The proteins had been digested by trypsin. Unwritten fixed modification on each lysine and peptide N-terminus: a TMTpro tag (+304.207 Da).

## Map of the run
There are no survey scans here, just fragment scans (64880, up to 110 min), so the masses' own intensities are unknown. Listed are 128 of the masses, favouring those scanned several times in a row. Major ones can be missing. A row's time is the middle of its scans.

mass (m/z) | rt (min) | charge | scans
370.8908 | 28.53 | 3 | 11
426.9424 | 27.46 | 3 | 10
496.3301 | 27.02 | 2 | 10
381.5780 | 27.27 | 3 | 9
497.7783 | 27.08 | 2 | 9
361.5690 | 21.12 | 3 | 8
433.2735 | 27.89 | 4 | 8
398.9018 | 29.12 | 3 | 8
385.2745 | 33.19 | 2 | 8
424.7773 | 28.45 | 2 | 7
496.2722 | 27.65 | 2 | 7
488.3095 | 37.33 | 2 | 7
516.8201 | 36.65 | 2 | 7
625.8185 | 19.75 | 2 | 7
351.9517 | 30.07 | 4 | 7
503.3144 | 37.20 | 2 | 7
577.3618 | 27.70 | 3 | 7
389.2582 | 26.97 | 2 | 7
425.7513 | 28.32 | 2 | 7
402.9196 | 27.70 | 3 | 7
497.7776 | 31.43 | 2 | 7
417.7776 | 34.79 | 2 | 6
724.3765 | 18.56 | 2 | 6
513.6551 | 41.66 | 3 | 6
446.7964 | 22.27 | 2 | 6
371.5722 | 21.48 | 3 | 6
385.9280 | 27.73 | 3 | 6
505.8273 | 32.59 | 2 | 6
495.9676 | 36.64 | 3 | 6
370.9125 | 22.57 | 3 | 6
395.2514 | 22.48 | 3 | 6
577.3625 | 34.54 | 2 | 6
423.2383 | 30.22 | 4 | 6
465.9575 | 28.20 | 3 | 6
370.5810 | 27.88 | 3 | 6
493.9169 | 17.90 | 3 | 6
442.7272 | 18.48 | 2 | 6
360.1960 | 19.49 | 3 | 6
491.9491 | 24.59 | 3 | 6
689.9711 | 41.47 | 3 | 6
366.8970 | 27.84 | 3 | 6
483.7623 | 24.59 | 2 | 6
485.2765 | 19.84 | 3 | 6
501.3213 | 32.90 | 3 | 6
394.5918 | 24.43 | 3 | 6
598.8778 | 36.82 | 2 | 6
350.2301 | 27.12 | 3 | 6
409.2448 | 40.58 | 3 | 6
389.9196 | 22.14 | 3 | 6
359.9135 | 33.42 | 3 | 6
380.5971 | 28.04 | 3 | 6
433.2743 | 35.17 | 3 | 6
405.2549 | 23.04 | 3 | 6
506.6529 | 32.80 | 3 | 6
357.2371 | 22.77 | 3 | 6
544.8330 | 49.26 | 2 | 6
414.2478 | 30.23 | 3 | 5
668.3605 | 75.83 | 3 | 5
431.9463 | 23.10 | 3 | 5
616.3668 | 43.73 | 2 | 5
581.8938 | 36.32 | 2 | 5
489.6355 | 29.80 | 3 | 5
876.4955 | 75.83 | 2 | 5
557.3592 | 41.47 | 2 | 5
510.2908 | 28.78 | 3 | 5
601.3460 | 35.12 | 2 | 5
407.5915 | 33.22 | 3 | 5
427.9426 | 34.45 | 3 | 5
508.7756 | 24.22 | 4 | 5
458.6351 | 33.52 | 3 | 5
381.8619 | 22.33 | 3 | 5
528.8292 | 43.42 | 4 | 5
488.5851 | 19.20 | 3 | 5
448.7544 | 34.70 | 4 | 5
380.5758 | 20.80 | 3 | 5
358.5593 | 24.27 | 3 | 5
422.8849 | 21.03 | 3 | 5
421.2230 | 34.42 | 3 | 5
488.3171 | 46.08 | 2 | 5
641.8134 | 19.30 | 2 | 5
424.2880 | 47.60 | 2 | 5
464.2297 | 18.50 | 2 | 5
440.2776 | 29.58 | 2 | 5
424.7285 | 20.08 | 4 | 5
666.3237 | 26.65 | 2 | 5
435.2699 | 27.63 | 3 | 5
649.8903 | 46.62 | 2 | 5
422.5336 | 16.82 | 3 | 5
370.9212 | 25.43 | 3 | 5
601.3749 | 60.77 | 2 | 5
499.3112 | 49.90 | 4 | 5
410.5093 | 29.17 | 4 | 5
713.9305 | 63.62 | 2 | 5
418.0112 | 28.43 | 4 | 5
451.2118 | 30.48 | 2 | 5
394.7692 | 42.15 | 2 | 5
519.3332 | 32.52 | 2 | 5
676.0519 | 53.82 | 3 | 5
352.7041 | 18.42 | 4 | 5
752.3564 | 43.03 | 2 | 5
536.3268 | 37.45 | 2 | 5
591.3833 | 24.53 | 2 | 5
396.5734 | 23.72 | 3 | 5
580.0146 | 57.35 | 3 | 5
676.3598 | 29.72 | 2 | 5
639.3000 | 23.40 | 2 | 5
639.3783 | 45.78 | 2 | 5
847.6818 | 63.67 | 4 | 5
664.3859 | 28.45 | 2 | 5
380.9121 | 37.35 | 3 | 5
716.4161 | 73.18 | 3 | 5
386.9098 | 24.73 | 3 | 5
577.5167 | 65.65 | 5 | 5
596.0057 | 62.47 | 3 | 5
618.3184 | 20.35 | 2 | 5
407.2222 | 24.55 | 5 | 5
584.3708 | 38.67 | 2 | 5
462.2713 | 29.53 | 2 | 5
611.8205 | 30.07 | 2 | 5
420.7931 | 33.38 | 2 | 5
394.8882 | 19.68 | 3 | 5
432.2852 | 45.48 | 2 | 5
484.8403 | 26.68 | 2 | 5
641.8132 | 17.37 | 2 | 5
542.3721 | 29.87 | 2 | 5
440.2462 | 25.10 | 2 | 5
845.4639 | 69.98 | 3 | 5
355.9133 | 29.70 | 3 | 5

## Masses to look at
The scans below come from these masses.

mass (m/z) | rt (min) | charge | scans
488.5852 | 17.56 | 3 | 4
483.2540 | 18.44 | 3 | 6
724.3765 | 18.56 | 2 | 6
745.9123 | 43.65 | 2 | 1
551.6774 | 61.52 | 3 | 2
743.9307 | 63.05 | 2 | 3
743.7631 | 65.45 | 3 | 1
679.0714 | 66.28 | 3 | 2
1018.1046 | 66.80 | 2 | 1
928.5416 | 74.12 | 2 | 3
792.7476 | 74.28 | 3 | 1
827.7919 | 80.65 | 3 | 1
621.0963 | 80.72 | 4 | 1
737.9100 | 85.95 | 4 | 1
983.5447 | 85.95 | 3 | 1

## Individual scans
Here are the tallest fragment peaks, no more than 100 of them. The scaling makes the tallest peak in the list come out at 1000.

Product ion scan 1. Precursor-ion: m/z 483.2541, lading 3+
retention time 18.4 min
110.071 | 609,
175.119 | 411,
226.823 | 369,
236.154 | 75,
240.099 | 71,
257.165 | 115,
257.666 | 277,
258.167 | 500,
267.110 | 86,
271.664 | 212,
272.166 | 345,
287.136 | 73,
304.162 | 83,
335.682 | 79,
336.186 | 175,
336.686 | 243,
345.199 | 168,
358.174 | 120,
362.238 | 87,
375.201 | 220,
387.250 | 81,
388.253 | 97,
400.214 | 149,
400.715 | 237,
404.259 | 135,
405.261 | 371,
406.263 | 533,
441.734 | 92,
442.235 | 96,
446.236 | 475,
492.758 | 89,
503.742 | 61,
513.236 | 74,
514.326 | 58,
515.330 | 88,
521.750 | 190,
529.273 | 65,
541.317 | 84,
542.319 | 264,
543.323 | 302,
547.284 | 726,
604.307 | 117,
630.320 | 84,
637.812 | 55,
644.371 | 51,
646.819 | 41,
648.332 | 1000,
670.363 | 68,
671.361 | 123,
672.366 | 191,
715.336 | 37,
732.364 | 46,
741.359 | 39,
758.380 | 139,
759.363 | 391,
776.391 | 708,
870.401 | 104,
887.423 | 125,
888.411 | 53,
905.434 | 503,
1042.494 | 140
What each peak is: y1 (175.119), y2 (304.162), y3 (375.201), y4 (446.236), y5 (547.284), y6 (648.332), y7 (776.391), y8 (905.434), y9 (1042.494), y9 2+ (521.750), b1 (406.263), b2 (543.323), b2 2+ (272.166), b3 (672.366), b3 2+ (336.686), b4 2+ (400.715), y2-NH3 (287.136), y3-NH3 (358.174), y5-H2O (529.273), y6-H2O (630.320), y7-H2O (758.380), y7-NH3 (759.363), y8-H2O (887.423), y8-NH3 (888.411), y9-NH3 2+ (513.236), b5-H2O 2+ (442.235), b6-H2O 2+ (492.758), a2 (515.330), a3 (644.371), int HE (267.110), Imm-H (110.071)
Match: THEQTTAAER
Est. probability: 0.99

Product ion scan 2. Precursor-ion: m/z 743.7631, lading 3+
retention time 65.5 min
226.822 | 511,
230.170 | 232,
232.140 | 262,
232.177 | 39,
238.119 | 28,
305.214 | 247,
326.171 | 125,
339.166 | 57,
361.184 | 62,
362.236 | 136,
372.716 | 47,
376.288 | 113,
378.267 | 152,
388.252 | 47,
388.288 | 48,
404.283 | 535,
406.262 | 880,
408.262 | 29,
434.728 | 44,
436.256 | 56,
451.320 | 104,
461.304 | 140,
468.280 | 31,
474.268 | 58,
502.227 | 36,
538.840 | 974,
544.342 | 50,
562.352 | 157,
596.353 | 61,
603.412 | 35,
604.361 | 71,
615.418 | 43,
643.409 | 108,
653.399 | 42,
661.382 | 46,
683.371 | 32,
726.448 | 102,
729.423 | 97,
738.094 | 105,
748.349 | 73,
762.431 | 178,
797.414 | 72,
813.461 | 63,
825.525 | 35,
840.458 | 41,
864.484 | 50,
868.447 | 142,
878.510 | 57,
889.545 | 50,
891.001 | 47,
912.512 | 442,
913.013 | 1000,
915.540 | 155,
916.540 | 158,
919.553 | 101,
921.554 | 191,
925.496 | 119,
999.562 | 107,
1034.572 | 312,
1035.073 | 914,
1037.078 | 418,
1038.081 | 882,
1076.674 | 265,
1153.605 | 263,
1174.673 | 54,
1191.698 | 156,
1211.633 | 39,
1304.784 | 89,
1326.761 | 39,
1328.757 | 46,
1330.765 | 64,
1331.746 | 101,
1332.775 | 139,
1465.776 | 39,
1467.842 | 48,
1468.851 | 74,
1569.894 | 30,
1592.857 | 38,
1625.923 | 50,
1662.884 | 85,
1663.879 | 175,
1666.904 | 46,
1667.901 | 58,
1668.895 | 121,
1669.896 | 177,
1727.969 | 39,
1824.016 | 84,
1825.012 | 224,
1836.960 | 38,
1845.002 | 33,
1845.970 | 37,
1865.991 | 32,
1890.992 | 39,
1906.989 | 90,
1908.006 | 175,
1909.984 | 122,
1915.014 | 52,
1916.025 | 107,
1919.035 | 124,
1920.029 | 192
What each peak is: y2 (232.140), y3 (361.184), y4 (474.268), y7 (1076.674), y7 2+ (538.840), y8 (1191.698), y8 2+ (596.353), y9 (1304.784), y10 (1467.842), y12 (1625.923), y12 2+ (813.461), y14 (1824.016), y14 2+ (912.512), b1 (406.262), b3 (604.361), b4 (661.382), b5 (762.431), b6 (925.496), b8 (1153.605), b11 2+ (878.510), y5-NH3 (889.545), y8-NH3 (1174.673), a1 (378.267), precursor-NH3 3+ (738.094), int GIK (603.412), whole tag (305.214), y10 M+1 (1468.851)
Match: TPTGTYIDGIKLEGR
Est. probability: 0.99

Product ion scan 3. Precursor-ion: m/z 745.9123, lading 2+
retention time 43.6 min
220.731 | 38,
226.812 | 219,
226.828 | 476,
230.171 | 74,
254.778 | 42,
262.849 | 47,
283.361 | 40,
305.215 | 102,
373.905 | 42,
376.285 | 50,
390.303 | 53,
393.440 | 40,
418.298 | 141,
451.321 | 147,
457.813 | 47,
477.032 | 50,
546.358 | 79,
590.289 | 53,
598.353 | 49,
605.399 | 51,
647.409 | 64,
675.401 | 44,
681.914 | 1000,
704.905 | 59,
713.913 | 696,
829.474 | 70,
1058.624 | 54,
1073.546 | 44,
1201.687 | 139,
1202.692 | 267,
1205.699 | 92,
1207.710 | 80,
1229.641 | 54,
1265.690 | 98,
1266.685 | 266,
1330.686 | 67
What each peak is: y1 (451.321), y2 (598.353), b1 (418.298), b2 (546.358), b3 (675.401), y3-CH4SO (605.399), b5-CH4SO (829.474), a1 (390.303), a3 (647.409), precursor-CH4SO 2+ (713.913), whole tag (305.215)
Match: LQEM[Oxidation]AM[Oxidation]K
Est. probability: 0.90

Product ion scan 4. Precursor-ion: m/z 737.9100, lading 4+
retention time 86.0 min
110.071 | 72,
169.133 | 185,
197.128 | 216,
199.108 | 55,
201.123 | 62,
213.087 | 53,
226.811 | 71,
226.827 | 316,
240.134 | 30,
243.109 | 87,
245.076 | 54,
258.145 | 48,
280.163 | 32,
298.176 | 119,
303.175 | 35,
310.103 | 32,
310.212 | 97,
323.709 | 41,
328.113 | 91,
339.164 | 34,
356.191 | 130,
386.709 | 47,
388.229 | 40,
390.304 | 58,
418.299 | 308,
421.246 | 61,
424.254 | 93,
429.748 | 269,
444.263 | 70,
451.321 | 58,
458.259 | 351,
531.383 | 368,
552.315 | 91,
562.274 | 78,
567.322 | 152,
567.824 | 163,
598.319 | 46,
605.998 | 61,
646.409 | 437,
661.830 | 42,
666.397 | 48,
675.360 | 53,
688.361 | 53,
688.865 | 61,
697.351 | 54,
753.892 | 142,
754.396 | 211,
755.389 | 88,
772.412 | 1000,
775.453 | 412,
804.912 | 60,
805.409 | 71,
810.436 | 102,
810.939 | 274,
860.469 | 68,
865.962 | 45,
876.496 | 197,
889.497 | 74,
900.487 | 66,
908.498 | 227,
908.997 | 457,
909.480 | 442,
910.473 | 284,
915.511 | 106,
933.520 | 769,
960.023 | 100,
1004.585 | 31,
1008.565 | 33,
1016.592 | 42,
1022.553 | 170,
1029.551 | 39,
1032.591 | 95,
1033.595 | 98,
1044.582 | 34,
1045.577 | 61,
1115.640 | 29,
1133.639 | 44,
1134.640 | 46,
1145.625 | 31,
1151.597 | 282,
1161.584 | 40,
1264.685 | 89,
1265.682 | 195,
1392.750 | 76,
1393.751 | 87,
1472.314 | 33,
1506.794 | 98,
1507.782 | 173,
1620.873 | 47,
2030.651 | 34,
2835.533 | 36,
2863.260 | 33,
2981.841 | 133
What each peak is: y2 (303.175), y4 (562.274), y5 (675.360), y6 (772.412), y6 2+ (386.709), y7 (909.480), y8 (1022.553), y9 (1151.597), y10 (1264.685), y11 (1392.750), y12 (1506.794), y12 2+ (753.892), y13 2+ (810.436), y15 2+ (908.498), y15 3+ (605.998), y17 2+ (1008.565), b1 (418.299), b2 (531.383), b3 (646.409), b4 (775.453), b5 (876.496), b6 (933.520), b7 (1032.591), b8 (1133.639), y6-NH3 (755.389), y11-NH3 2+ (688.361), b6-H2O (915.511), b8-H2O (1115.640), a1 (390.304), int PV-CO (169.133), int PV (197.128), int TP (199.108), int VT (201.123), int TGV-H2O (240.134), int NQ (243.109), int DE (245.076), int TGV (258.145), int VTP-H2O (280.163), int VTP (298.176), int PVI (310.212), int INQ (356.191), int PVIN (424.254), int PVINQ (552.315), Imm-H (110.071), y11-NH3 2+ M+1 (688.865), y12 2+ M+1 (754.396), y15 2+ M+1 (908.997), b7 M+1 (1033.595), b8 M+1 (1134.640), y11 M+1 (1393.751)
Match: LIDETGVTPVINQIELHPLMQQR
Est. probability: 0.99

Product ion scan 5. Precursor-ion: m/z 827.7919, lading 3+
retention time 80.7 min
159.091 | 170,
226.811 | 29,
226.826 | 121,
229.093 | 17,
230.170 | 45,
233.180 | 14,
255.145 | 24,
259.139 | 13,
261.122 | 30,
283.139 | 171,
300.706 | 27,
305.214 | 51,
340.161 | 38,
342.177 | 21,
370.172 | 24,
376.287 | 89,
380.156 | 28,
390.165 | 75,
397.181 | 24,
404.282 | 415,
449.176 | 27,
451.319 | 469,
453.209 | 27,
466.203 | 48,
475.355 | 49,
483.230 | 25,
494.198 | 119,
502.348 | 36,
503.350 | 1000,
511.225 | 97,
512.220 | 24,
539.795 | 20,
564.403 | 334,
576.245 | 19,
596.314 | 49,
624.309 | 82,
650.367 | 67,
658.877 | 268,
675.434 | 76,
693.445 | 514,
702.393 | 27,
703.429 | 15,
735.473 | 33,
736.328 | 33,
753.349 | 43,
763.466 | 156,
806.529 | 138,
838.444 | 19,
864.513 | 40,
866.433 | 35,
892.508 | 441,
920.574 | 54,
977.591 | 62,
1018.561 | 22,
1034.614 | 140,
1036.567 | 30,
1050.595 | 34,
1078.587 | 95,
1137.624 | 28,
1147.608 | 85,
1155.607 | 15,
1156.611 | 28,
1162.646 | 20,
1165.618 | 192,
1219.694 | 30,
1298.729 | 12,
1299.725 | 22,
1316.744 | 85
What each peak is: y1 (451.319), y2 (564.403), y3 (693.445), y4 (806.529), y5 (920.574), y6 (977.591), y7 (1034.614), y9 (1219.694), y10 (1316.744), y10 2+ (658.877), y11 2+ (702.393), b1 (404.282), b2 (503.350), b4 (763.466), b5 (892.508), b6 (1078.587), b7 (1165.618), y3-H2O (675.434), y10-H2O (1298.729), y10-NH3 (1299.725), y10-NH3 2+ (650.367), b7-H2O (1147.608), a1 (376.287), a2 (475.355), a4 (735.473), a5 (864.513), a6 (1050.595), a7 (1137.624), int GGN (229.093), int PY (261.122), int PGQ (283.139), int PGQG (340.161), int GGNI (342.177), int SPGQ (370.172), int PYE (390.165), int PGQGG (397.181), int PGQGGN (511.225), int PYEW (576.245), Imm-W (159.091), whole tag (305.214)
Match: VVPYEWSPGQGGNIEIK
Est. probability: 0.99

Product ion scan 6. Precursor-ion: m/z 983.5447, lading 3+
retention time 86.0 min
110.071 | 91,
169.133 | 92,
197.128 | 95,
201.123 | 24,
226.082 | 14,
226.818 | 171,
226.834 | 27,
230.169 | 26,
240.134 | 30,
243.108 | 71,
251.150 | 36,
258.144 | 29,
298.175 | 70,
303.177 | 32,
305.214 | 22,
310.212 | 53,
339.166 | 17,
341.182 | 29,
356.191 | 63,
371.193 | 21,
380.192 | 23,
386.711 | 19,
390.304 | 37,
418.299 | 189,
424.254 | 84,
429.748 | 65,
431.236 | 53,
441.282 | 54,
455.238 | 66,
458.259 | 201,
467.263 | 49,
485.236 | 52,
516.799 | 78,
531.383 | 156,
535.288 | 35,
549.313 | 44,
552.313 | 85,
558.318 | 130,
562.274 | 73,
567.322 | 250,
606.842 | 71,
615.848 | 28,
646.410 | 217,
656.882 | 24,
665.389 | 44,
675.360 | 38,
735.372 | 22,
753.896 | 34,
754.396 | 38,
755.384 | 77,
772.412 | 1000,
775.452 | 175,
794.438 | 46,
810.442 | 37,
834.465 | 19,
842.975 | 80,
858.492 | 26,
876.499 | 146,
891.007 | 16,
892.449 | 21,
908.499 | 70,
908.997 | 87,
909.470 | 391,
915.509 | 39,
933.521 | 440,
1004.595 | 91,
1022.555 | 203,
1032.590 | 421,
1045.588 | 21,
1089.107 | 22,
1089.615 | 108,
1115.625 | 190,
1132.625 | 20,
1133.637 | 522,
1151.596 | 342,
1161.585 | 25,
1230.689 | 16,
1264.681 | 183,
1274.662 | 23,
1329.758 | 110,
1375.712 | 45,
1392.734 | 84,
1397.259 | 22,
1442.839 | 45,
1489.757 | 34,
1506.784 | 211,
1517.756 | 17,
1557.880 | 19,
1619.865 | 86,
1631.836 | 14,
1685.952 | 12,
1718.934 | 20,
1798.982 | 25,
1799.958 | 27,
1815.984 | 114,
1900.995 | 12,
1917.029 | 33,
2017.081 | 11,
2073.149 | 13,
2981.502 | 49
The same neutral mass as scan 4, at another charge and at about the same time. Recurring here: scan 4's y8, y9, y10, y11, y12, y12 2+, y13 2+ and y15 2+.
What each peak is: y2 (303.177), y3 (431.236), y4 (562.274), y5 (675.360), y6 (772.412), y6 2+ (386.711), y7 (909.470), y7 2+ (455.238), y8 (1022.555), y9 (1151.596), y10 (1264.681), y11 (1392.734), y12 (1506.784), y12 2+ (753.896), y13 (1619.865), y13 2+ (810.442), y14 (1718.934), y15 (1815.984), y15 2+ (908.499), y16 (1917.029), b1 (418.299), b2 (531.383), b3 (646.410), b4 (775.452), b5 (876.499), b6 (933.521), b7 (1032.590), b8 (1133.637), b9 (1230.689), b10 (1329.758), b11 (1442.839), b17 2+ (1089.107), y6-NH3 (755.384), y7-NH3 (892.449), y11-NH3 (1375.712), y12-NH3 (1489.757), b5-H2O (858.492), b6-H2O (915.509), b8-H2O (1115.625), a1 (390.304), a7 (1004.595), int PV-CO (169.133), int PV (197.128), int VT (201.123), int TGV-H2O (240.134), int NQ (243.108), int LH (251.150), int TGV (258.144), int VTP (298.175), int PVI (310.212), int INQ (356.191), int QIE (371.193), int ELH (380.192), int PVIN (424.254), int NQIE (485.236), int PVINQ (552.313), Imm-H (110.071), whole tag (305.214), y12 2+ M+1 (754.396), y15 2+ M+1 (908.997)
Match: LIDETGVTPVINQIELHPLMQQR
Est. probability: 0.99

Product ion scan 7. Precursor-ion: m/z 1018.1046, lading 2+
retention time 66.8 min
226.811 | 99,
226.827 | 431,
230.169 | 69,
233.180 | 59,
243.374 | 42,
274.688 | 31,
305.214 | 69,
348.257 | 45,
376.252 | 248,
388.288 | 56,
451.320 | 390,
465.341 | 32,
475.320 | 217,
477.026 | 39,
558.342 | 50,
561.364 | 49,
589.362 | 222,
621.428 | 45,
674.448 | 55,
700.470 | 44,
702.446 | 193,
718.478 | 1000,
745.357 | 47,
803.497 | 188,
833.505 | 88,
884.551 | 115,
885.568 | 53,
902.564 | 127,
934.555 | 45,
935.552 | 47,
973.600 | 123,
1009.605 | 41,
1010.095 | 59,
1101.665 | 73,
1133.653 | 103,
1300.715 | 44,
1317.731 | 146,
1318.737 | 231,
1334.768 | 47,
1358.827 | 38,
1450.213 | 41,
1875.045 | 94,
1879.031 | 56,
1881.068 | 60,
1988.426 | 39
What each peak is: y1 (451.320), y3 (621.428), y4 (718.478), y5 (833.505), y6 (934.555), y8 (1133.653), b1 (376.252), b2 (475.320), b3 (589.362), b4 (702.446), b5 (803.497), b6 (902.564), b7 (973.600), b8 (1101.665), b10 (1317.731), y4-H2O (700.470), b6-H2O (884.551), b10-NH3 (1300.715), a1 (348.257), a3 (561.364), a4 (674.448), whole tag (305.214), y6 M+1 (935.552), b10 M+1 (1318.737)
Match: AVNLTVAQTDPGIK
Est. probability: 0.99

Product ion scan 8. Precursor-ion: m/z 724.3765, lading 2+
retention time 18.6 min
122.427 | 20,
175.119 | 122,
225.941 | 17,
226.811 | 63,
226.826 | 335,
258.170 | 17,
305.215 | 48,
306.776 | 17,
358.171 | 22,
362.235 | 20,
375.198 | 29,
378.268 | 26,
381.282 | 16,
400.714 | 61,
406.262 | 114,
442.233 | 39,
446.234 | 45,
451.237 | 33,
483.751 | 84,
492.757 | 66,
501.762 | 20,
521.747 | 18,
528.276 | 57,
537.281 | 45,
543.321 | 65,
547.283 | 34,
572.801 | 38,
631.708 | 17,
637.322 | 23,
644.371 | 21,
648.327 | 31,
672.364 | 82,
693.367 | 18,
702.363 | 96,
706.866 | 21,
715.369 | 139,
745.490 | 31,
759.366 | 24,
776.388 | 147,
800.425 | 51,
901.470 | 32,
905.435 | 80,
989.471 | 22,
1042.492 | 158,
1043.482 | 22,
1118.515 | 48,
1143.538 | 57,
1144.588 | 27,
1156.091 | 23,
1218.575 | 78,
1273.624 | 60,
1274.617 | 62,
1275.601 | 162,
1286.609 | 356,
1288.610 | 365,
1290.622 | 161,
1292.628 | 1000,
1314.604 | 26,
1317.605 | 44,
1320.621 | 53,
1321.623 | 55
Same neutral mass as scan 1, at another charge and at about the same time. Shared peaks include scan 1's y3, y4, y5, y6, y7, y8, y9 and y9 2+.
What each peak is: y1 (175.119), y3 (375.198), y4 (446.234), y5 (547.283), y6 (648.327), y7 (776.388), y8 (905.435), y9 (1042.492), y9 2+ (521.747), b1 (406.262), b2 (543.321), b3 (672.364), b4 (800.425), b5 (901.470), b5 2+ (451.237), b6 2+ (501.762), b7 2+ (537.281), b8 (1144.588), b8 2+ (572.801), b9 (1273.624), b9 2+ (637.322), y3-NH3 (358.171), y7-NH3 (759.366), b5-H2O 2+ (442.233), b6-H2O 2+ (492.757), b7-H2O 2+ (528.276), a1 (378.268), a3 (644.371), precursor-H2O 2+ (715.369), whole tag (305.215), b9 M+1 (1274.617)
Match: THEQTTAAER
Est. probability: 0.99

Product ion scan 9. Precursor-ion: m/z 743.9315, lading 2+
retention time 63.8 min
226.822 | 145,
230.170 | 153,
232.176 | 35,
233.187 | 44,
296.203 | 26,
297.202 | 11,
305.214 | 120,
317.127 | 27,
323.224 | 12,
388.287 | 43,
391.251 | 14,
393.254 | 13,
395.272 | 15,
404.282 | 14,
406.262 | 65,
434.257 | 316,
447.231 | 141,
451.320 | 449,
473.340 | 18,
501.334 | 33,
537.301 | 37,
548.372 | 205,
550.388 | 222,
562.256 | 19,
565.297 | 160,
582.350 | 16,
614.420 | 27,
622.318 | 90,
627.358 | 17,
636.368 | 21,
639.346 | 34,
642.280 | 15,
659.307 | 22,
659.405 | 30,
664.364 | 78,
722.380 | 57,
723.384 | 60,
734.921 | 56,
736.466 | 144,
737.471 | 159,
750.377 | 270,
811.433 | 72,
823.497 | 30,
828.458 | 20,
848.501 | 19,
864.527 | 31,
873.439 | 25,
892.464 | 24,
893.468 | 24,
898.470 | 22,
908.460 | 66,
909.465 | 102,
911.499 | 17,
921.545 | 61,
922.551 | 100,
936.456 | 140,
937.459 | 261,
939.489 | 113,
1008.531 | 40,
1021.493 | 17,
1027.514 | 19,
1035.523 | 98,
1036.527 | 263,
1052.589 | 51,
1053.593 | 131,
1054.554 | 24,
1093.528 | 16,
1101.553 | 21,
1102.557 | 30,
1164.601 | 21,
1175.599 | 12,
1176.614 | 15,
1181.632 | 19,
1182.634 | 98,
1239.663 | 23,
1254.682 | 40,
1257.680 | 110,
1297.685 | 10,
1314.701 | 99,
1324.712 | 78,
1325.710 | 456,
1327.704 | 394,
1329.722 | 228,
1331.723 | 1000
What each peak is: y1 (451.320), y2 (548.372), y4 (823.497), y6 (1053.593), b1 (434.257), b2 (565.297), b3 (664.364), b4 (811.433), b5 (939.489), y3-NH3 (659.405), a1 (406.262), a2 (537.301), a3 (636.368), a5 (911.499), precursor-H2O 2+ (734.921), whole tag (305.214)
Match: EMVFQPK
Est. probability: 0.99

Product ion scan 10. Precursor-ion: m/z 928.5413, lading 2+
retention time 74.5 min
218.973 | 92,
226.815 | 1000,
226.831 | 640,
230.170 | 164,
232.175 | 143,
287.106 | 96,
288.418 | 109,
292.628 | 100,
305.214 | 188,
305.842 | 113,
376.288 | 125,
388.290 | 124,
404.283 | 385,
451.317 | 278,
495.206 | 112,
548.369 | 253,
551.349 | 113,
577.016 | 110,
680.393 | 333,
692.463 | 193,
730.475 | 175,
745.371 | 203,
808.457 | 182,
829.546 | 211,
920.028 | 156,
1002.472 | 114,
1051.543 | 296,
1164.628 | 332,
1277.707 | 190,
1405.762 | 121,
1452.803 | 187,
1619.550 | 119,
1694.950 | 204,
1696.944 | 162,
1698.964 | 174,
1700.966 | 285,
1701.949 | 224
What each peak is: y1 (451.317), y3 (692.463), y9 (1452.803), b1 (404.283), b2 (551.349), b3 (680.393), b4 (808.457), b6 (1051.543), b7 (1164.628), b8 (1277.707), b9 (1405.762), a1 (376.288), precursor-NH3 2+ (920.028), whole tag (305.214)
Match: VFEQENLLQK
Est. probability: 0.99

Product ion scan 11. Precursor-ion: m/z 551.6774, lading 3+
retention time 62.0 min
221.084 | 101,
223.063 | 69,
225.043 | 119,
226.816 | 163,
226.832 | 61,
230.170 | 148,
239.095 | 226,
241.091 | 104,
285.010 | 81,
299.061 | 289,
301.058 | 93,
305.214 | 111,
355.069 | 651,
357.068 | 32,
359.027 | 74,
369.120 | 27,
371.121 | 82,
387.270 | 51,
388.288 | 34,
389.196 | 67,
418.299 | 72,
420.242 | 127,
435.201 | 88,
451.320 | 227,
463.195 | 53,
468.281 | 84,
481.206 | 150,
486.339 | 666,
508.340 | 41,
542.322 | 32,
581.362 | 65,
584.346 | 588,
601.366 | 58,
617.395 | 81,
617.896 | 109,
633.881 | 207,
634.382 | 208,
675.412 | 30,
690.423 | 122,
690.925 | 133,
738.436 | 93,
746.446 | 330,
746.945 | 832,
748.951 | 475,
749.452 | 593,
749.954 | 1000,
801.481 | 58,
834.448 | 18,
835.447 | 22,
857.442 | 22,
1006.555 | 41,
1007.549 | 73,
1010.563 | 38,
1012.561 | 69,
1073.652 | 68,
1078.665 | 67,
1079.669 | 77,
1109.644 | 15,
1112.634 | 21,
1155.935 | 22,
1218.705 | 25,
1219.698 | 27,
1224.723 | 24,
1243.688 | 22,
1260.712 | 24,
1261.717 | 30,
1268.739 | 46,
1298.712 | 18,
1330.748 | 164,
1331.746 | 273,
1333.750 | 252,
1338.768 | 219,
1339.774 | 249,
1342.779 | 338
What each peak is: y3 (387.270), y4 (486.339), y5 (601.366), y7 (801.481), y8 2+ (617.395), b1 (420.242), b5 2+ (584.346), b6 2+ (633.881), b7 2+ (690.423), whole tag (305.214), y8 2+ M+1 (617.896), b6 2+ M+1 (634.382), b7 2+ M+1 (690.925)
Match: DKSLDVLVR
Est. probability: 0.99

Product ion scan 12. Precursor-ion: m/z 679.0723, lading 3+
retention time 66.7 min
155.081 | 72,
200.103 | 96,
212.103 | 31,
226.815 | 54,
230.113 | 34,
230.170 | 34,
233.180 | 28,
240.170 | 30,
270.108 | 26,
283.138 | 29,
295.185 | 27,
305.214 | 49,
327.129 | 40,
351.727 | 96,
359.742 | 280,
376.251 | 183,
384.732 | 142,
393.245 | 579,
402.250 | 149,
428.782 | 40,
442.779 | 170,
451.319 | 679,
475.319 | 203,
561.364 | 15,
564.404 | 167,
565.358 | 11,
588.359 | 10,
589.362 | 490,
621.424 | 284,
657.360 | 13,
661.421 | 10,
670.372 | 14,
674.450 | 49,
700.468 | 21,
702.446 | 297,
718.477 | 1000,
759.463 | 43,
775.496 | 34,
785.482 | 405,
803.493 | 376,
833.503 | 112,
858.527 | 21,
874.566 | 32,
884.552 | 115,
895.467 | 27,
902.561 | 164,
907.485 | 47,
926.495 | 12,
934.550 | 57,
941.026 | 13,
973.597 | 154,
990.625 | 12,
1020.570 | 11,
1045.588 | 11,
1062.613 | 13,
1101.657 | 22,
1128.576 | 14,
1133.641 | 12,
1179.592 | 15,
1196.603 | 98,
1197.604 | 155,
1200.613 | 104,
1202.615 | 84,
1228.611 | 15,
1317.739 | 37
The same neutral mass as scan 7, in a different charge state and at about the same time. Recurring here: that scan's b8, b10, y1, y3, y4, y5, y6 and y8.
What each peak is: y1 (451.319), y2 (564.404), y3 (621.424), y4 (718.477), y4 2+ (359.742), y5 (833.503), y6 (934.550), y7 (1062.613), y8 (1133.641), b1 (376.251), b2 (475.319), b3 (589.362), b4 (702.446), b5 (803.493), b6 (902.561), b7 (973.597), b8 (1101.657), b10 (1317.739), y4-H2O (700.468), y7-NH3 (1045.588), b5-H2O (785.482), b6-H2O (884.552), a3 (561.364), a4 (674.450), a5 (775.496), a6 (874.566), int PG (155.081), int AQ (200.103), int QT-H2O (212.103), int QT (230.113), int DPG (270.108), whole tag (305.214)
Match: AVNLTVAQTDPGIK
Est. probability: 0.99

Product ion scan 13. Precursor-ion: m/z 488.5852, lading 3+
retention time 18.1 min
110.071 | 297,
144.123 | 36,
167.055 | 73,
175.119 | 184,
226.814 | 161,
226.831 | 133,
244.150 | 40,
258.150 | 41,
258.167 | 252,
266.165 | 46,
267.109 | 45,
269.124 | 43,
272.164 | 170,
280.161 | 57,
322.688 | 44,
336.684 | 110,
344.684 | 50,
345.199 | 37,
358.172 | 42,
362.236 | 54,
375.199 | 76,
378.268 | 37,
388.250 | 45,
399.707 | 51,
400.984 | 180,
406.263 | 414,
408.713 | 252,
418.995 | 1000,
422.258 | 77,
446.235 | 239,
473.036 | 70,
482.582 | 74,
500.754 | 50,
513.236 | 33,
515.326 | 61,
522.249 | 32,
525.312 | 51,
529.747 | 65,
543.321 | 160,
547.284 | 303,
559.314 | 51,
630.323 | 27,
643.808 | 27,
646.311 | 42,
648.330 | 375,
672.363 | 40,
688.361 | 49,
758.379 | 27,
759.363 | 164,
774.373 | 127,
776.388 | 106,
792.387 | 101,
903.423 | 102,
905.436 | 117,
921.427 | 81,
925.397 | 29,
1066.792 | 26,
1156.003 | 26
What each peak is: none made
Match: unknown

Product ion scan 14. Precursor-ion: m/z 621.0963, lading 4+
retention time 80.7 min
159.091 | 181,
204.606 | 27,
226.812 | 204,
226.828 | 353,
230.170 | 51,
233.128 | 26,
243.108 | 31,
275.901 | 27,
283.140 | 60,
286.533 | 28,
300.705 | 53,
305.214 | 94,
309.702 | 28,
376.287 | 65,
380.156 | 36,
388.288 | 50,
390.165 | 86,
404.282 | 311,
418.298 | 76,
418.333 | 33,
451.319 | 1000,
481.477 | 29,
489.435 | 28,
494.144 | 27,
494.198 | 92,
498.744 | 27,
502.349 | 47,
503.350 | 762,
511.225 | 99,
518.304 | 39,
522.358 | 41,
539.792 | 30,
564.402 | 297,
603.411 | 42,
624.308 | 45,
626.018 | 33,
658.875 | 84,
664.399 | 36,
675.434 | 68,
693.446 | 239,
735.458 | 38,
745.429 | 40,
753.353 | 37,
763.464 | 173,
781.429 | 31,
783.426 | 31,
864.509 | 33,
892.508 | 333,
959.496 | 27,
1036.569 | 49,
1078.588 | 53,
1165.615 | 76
The same neutral mass as scan 5, at another charge and at about the same time. Shared peaks include scan 5's b4, b5, b6, b7, y1, y2, y3 and y10 2+.
What each peak is: y1 (451.319), y2 (564.402), y3 (693.446), y10 2+ (658.875), b1 (404.282), b2 (503.350), b4 (763.464), b5 (892.508), b6 (1078.588), b7 (1165.615), y3-H2O (675.434), a1 (376.287), a5 (864.509), int GQG (243.108), int PGQ (283.140), int PYE (390.165), int PGQGGN (511.225), Imm-W (159.091), whole tag (305.214)
Match: VVPYEWSPGQGGNIEIK
Est. probability: 0.99

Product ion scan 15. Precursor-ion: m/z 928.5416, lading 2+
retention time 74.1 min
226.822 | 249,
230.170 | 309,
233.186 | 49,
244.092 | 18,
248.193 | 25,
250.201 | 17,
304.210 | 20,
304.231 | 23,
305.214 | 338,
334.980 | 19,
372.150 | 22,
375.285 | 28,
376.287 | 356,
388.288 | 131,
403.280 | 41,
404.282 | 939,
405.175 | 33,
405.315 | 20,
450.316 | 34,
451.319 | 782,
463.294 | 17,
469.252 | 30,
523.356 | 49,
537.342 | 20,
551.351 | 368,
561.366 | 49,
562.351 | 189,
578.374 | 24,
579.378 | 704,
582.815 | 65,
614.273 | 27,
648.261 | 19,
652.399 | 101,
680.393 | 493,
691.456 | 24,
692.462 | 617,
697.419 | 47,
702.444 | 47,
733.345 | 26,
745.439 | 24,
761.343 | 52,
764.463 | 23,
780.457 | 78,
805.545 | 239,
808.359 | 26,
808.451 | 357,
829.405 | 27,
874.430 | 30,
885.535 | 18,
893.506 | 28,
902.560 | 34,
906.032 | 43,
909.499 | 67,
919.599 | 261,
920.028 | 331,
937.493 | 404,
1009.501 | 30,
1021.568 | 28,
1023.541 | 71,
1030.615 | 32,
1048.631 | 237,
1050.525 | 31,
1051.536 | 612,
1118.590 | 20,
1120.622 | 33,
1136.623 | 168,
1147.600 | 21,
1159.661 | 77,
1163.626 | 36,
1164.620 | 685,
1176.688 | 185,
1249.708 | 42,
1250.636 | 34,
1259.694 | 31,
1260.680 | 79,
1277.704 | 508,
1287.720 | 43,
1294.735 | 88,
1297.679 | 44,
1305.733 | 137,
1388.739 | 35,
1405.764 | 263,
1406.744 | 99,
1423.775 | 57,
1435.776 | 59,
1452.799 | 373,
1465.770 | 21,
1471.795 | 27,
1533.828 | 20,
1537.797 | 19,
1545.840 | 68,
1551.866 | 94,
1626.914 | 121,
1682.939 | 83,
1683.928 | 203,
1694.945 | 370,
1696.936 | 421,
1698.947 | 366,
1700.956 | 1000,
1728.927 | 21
Same precursor as scan 10 and at about the same time. The peaks in common include that scan's b4, b6, b7, b8, b9, y1, y3 and y9.
What each peak is: y1 (451.319), y2 (579.378), y3 (692.462), y4 (805.545), y6 (1048.631), y7 (1176.688), y8 (1305.733), y9 (1452.799), b1 (404.282), b2 (551.351), b3 (680.393), b4 (808.451), b5 (937.493), b6 (1051.536), b7 (1164.620), b8 (1277.704), b9 (1405.764), y2-H2O (561.366), y2-NH3 (562.351), y5-NH3 (902.560), y6-H2O (1030.615), y7-NH3 (1159.661), y8-H2O (1287.720), y9-NH3 (1435.776), b7-NH3 (1147.600), b8-H2O (1259.694), b8-NH3 (1260.680), b9-NH3 (1388.739), a1 (376.287), a2 (523.356), a3 (652.399), a4 (780.457), a5 (909.499), a6 (1023.541), a7 (1136.623), a8 (1249.708), precursor-NH3 2+ (920.028), int EN (244.092), int QEN (372.150), int FEQ (405.175), whole tag (305.214)
Match: VFEQENLLQK
Est. probability: 0.99

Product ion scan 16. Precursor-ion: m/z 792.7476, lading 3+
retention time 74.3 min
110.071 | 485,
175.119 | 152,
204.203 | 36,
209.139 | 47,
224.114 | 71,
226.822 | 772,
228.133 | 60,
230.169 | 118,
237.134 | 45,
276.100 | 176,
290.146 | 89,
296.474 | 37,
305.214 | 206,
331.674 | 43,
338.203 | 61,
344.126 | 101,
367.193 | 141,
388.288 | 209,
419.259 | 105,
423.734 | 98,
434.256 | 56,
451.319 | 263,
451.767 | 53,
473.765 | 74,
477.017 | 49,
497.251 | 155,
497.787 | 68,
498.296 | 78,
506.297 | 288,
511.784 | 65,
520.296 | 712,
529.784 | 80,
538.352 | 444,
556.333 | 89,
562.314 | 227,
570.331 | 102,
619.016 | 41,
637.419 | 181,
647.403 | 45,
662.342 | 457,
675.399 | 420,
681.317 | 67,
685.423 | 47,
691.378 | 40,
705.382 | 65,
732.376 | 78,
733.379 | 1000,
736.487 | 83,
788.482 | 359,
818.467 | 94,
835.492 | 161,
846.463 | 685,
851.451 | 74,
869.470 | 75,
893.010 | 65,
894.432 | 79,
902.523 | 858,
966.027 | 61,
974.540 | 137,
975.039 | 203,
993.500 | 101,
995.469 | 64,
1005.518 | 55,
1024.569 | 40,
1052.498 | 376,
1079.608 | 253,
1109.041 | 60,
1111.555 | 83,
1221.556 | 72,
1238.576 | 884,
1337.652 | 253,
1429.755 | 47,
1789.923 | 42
What each peak is: y1 (175.119), y2 (290.146), y5 (681.317), y7 (894.432), y8 (995.469), y9 (1052.498), y10 (1238.576), y11 (1337.652), b1 (434.256), b2 (562.314), b3 (675.399), b4 (788.482), b5 (902.523), b6 2+ (520.296), b9 2+ (691.378), y10-NH3 (1221.556), b6-NH3 2+ (511.784), a3 (647.403), int HV-CO (209.139), int LN (228.133), int HV (237.134), Imm-H (110.071), whole tag (305.214)
Match: EQLLNHVWGTNVYVEDR
Est. probability: 0.99
Probable second peptide in the scan: NAGDAIM[Oxidation]QVYDGTKPMDVVSK, 4+, precursor 792.68. Ions: y1 (451.319), y2 (538.352), y3 (637.419), b4 (662.342), b5 (733.379), y4 (736.487), b6 (846.463), b7 (993.500), y7 (1079.608)

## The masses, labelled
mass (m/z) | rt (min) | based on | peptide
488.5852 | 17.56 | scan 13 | unassigned
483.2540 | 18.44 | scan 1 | THEQTTAAER
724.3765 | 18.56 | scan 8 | THEQTTAAER
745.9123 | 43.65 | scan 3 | LQEM[Oxidation]AM[Oxidation]K
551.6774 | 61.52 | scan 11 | DKSLDVLVR
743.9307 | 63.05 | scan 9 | EMVFQPK
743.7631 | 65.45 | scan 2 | TPTGTYIDGIKLEGR
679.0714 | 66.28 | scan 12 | AVNLTVAQTDPGIK
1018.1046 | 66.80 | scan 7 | AVNLTVAQTDPGIK
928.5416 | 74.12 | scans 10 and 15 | VFEQENLLQK
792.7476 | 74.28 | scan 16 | EQLLNHVWGTNVYVEDR
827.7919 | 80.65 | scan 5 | VVPYEWSPGQGGNIEIK
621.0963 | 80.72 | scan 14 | VVPYEWSPGQGGNIEIK
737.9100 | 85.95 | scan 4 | LIDETGVTPVINQIELHPLMQQR
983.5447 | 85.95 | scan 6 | LIDETGVTPVINQIELHPLMQQR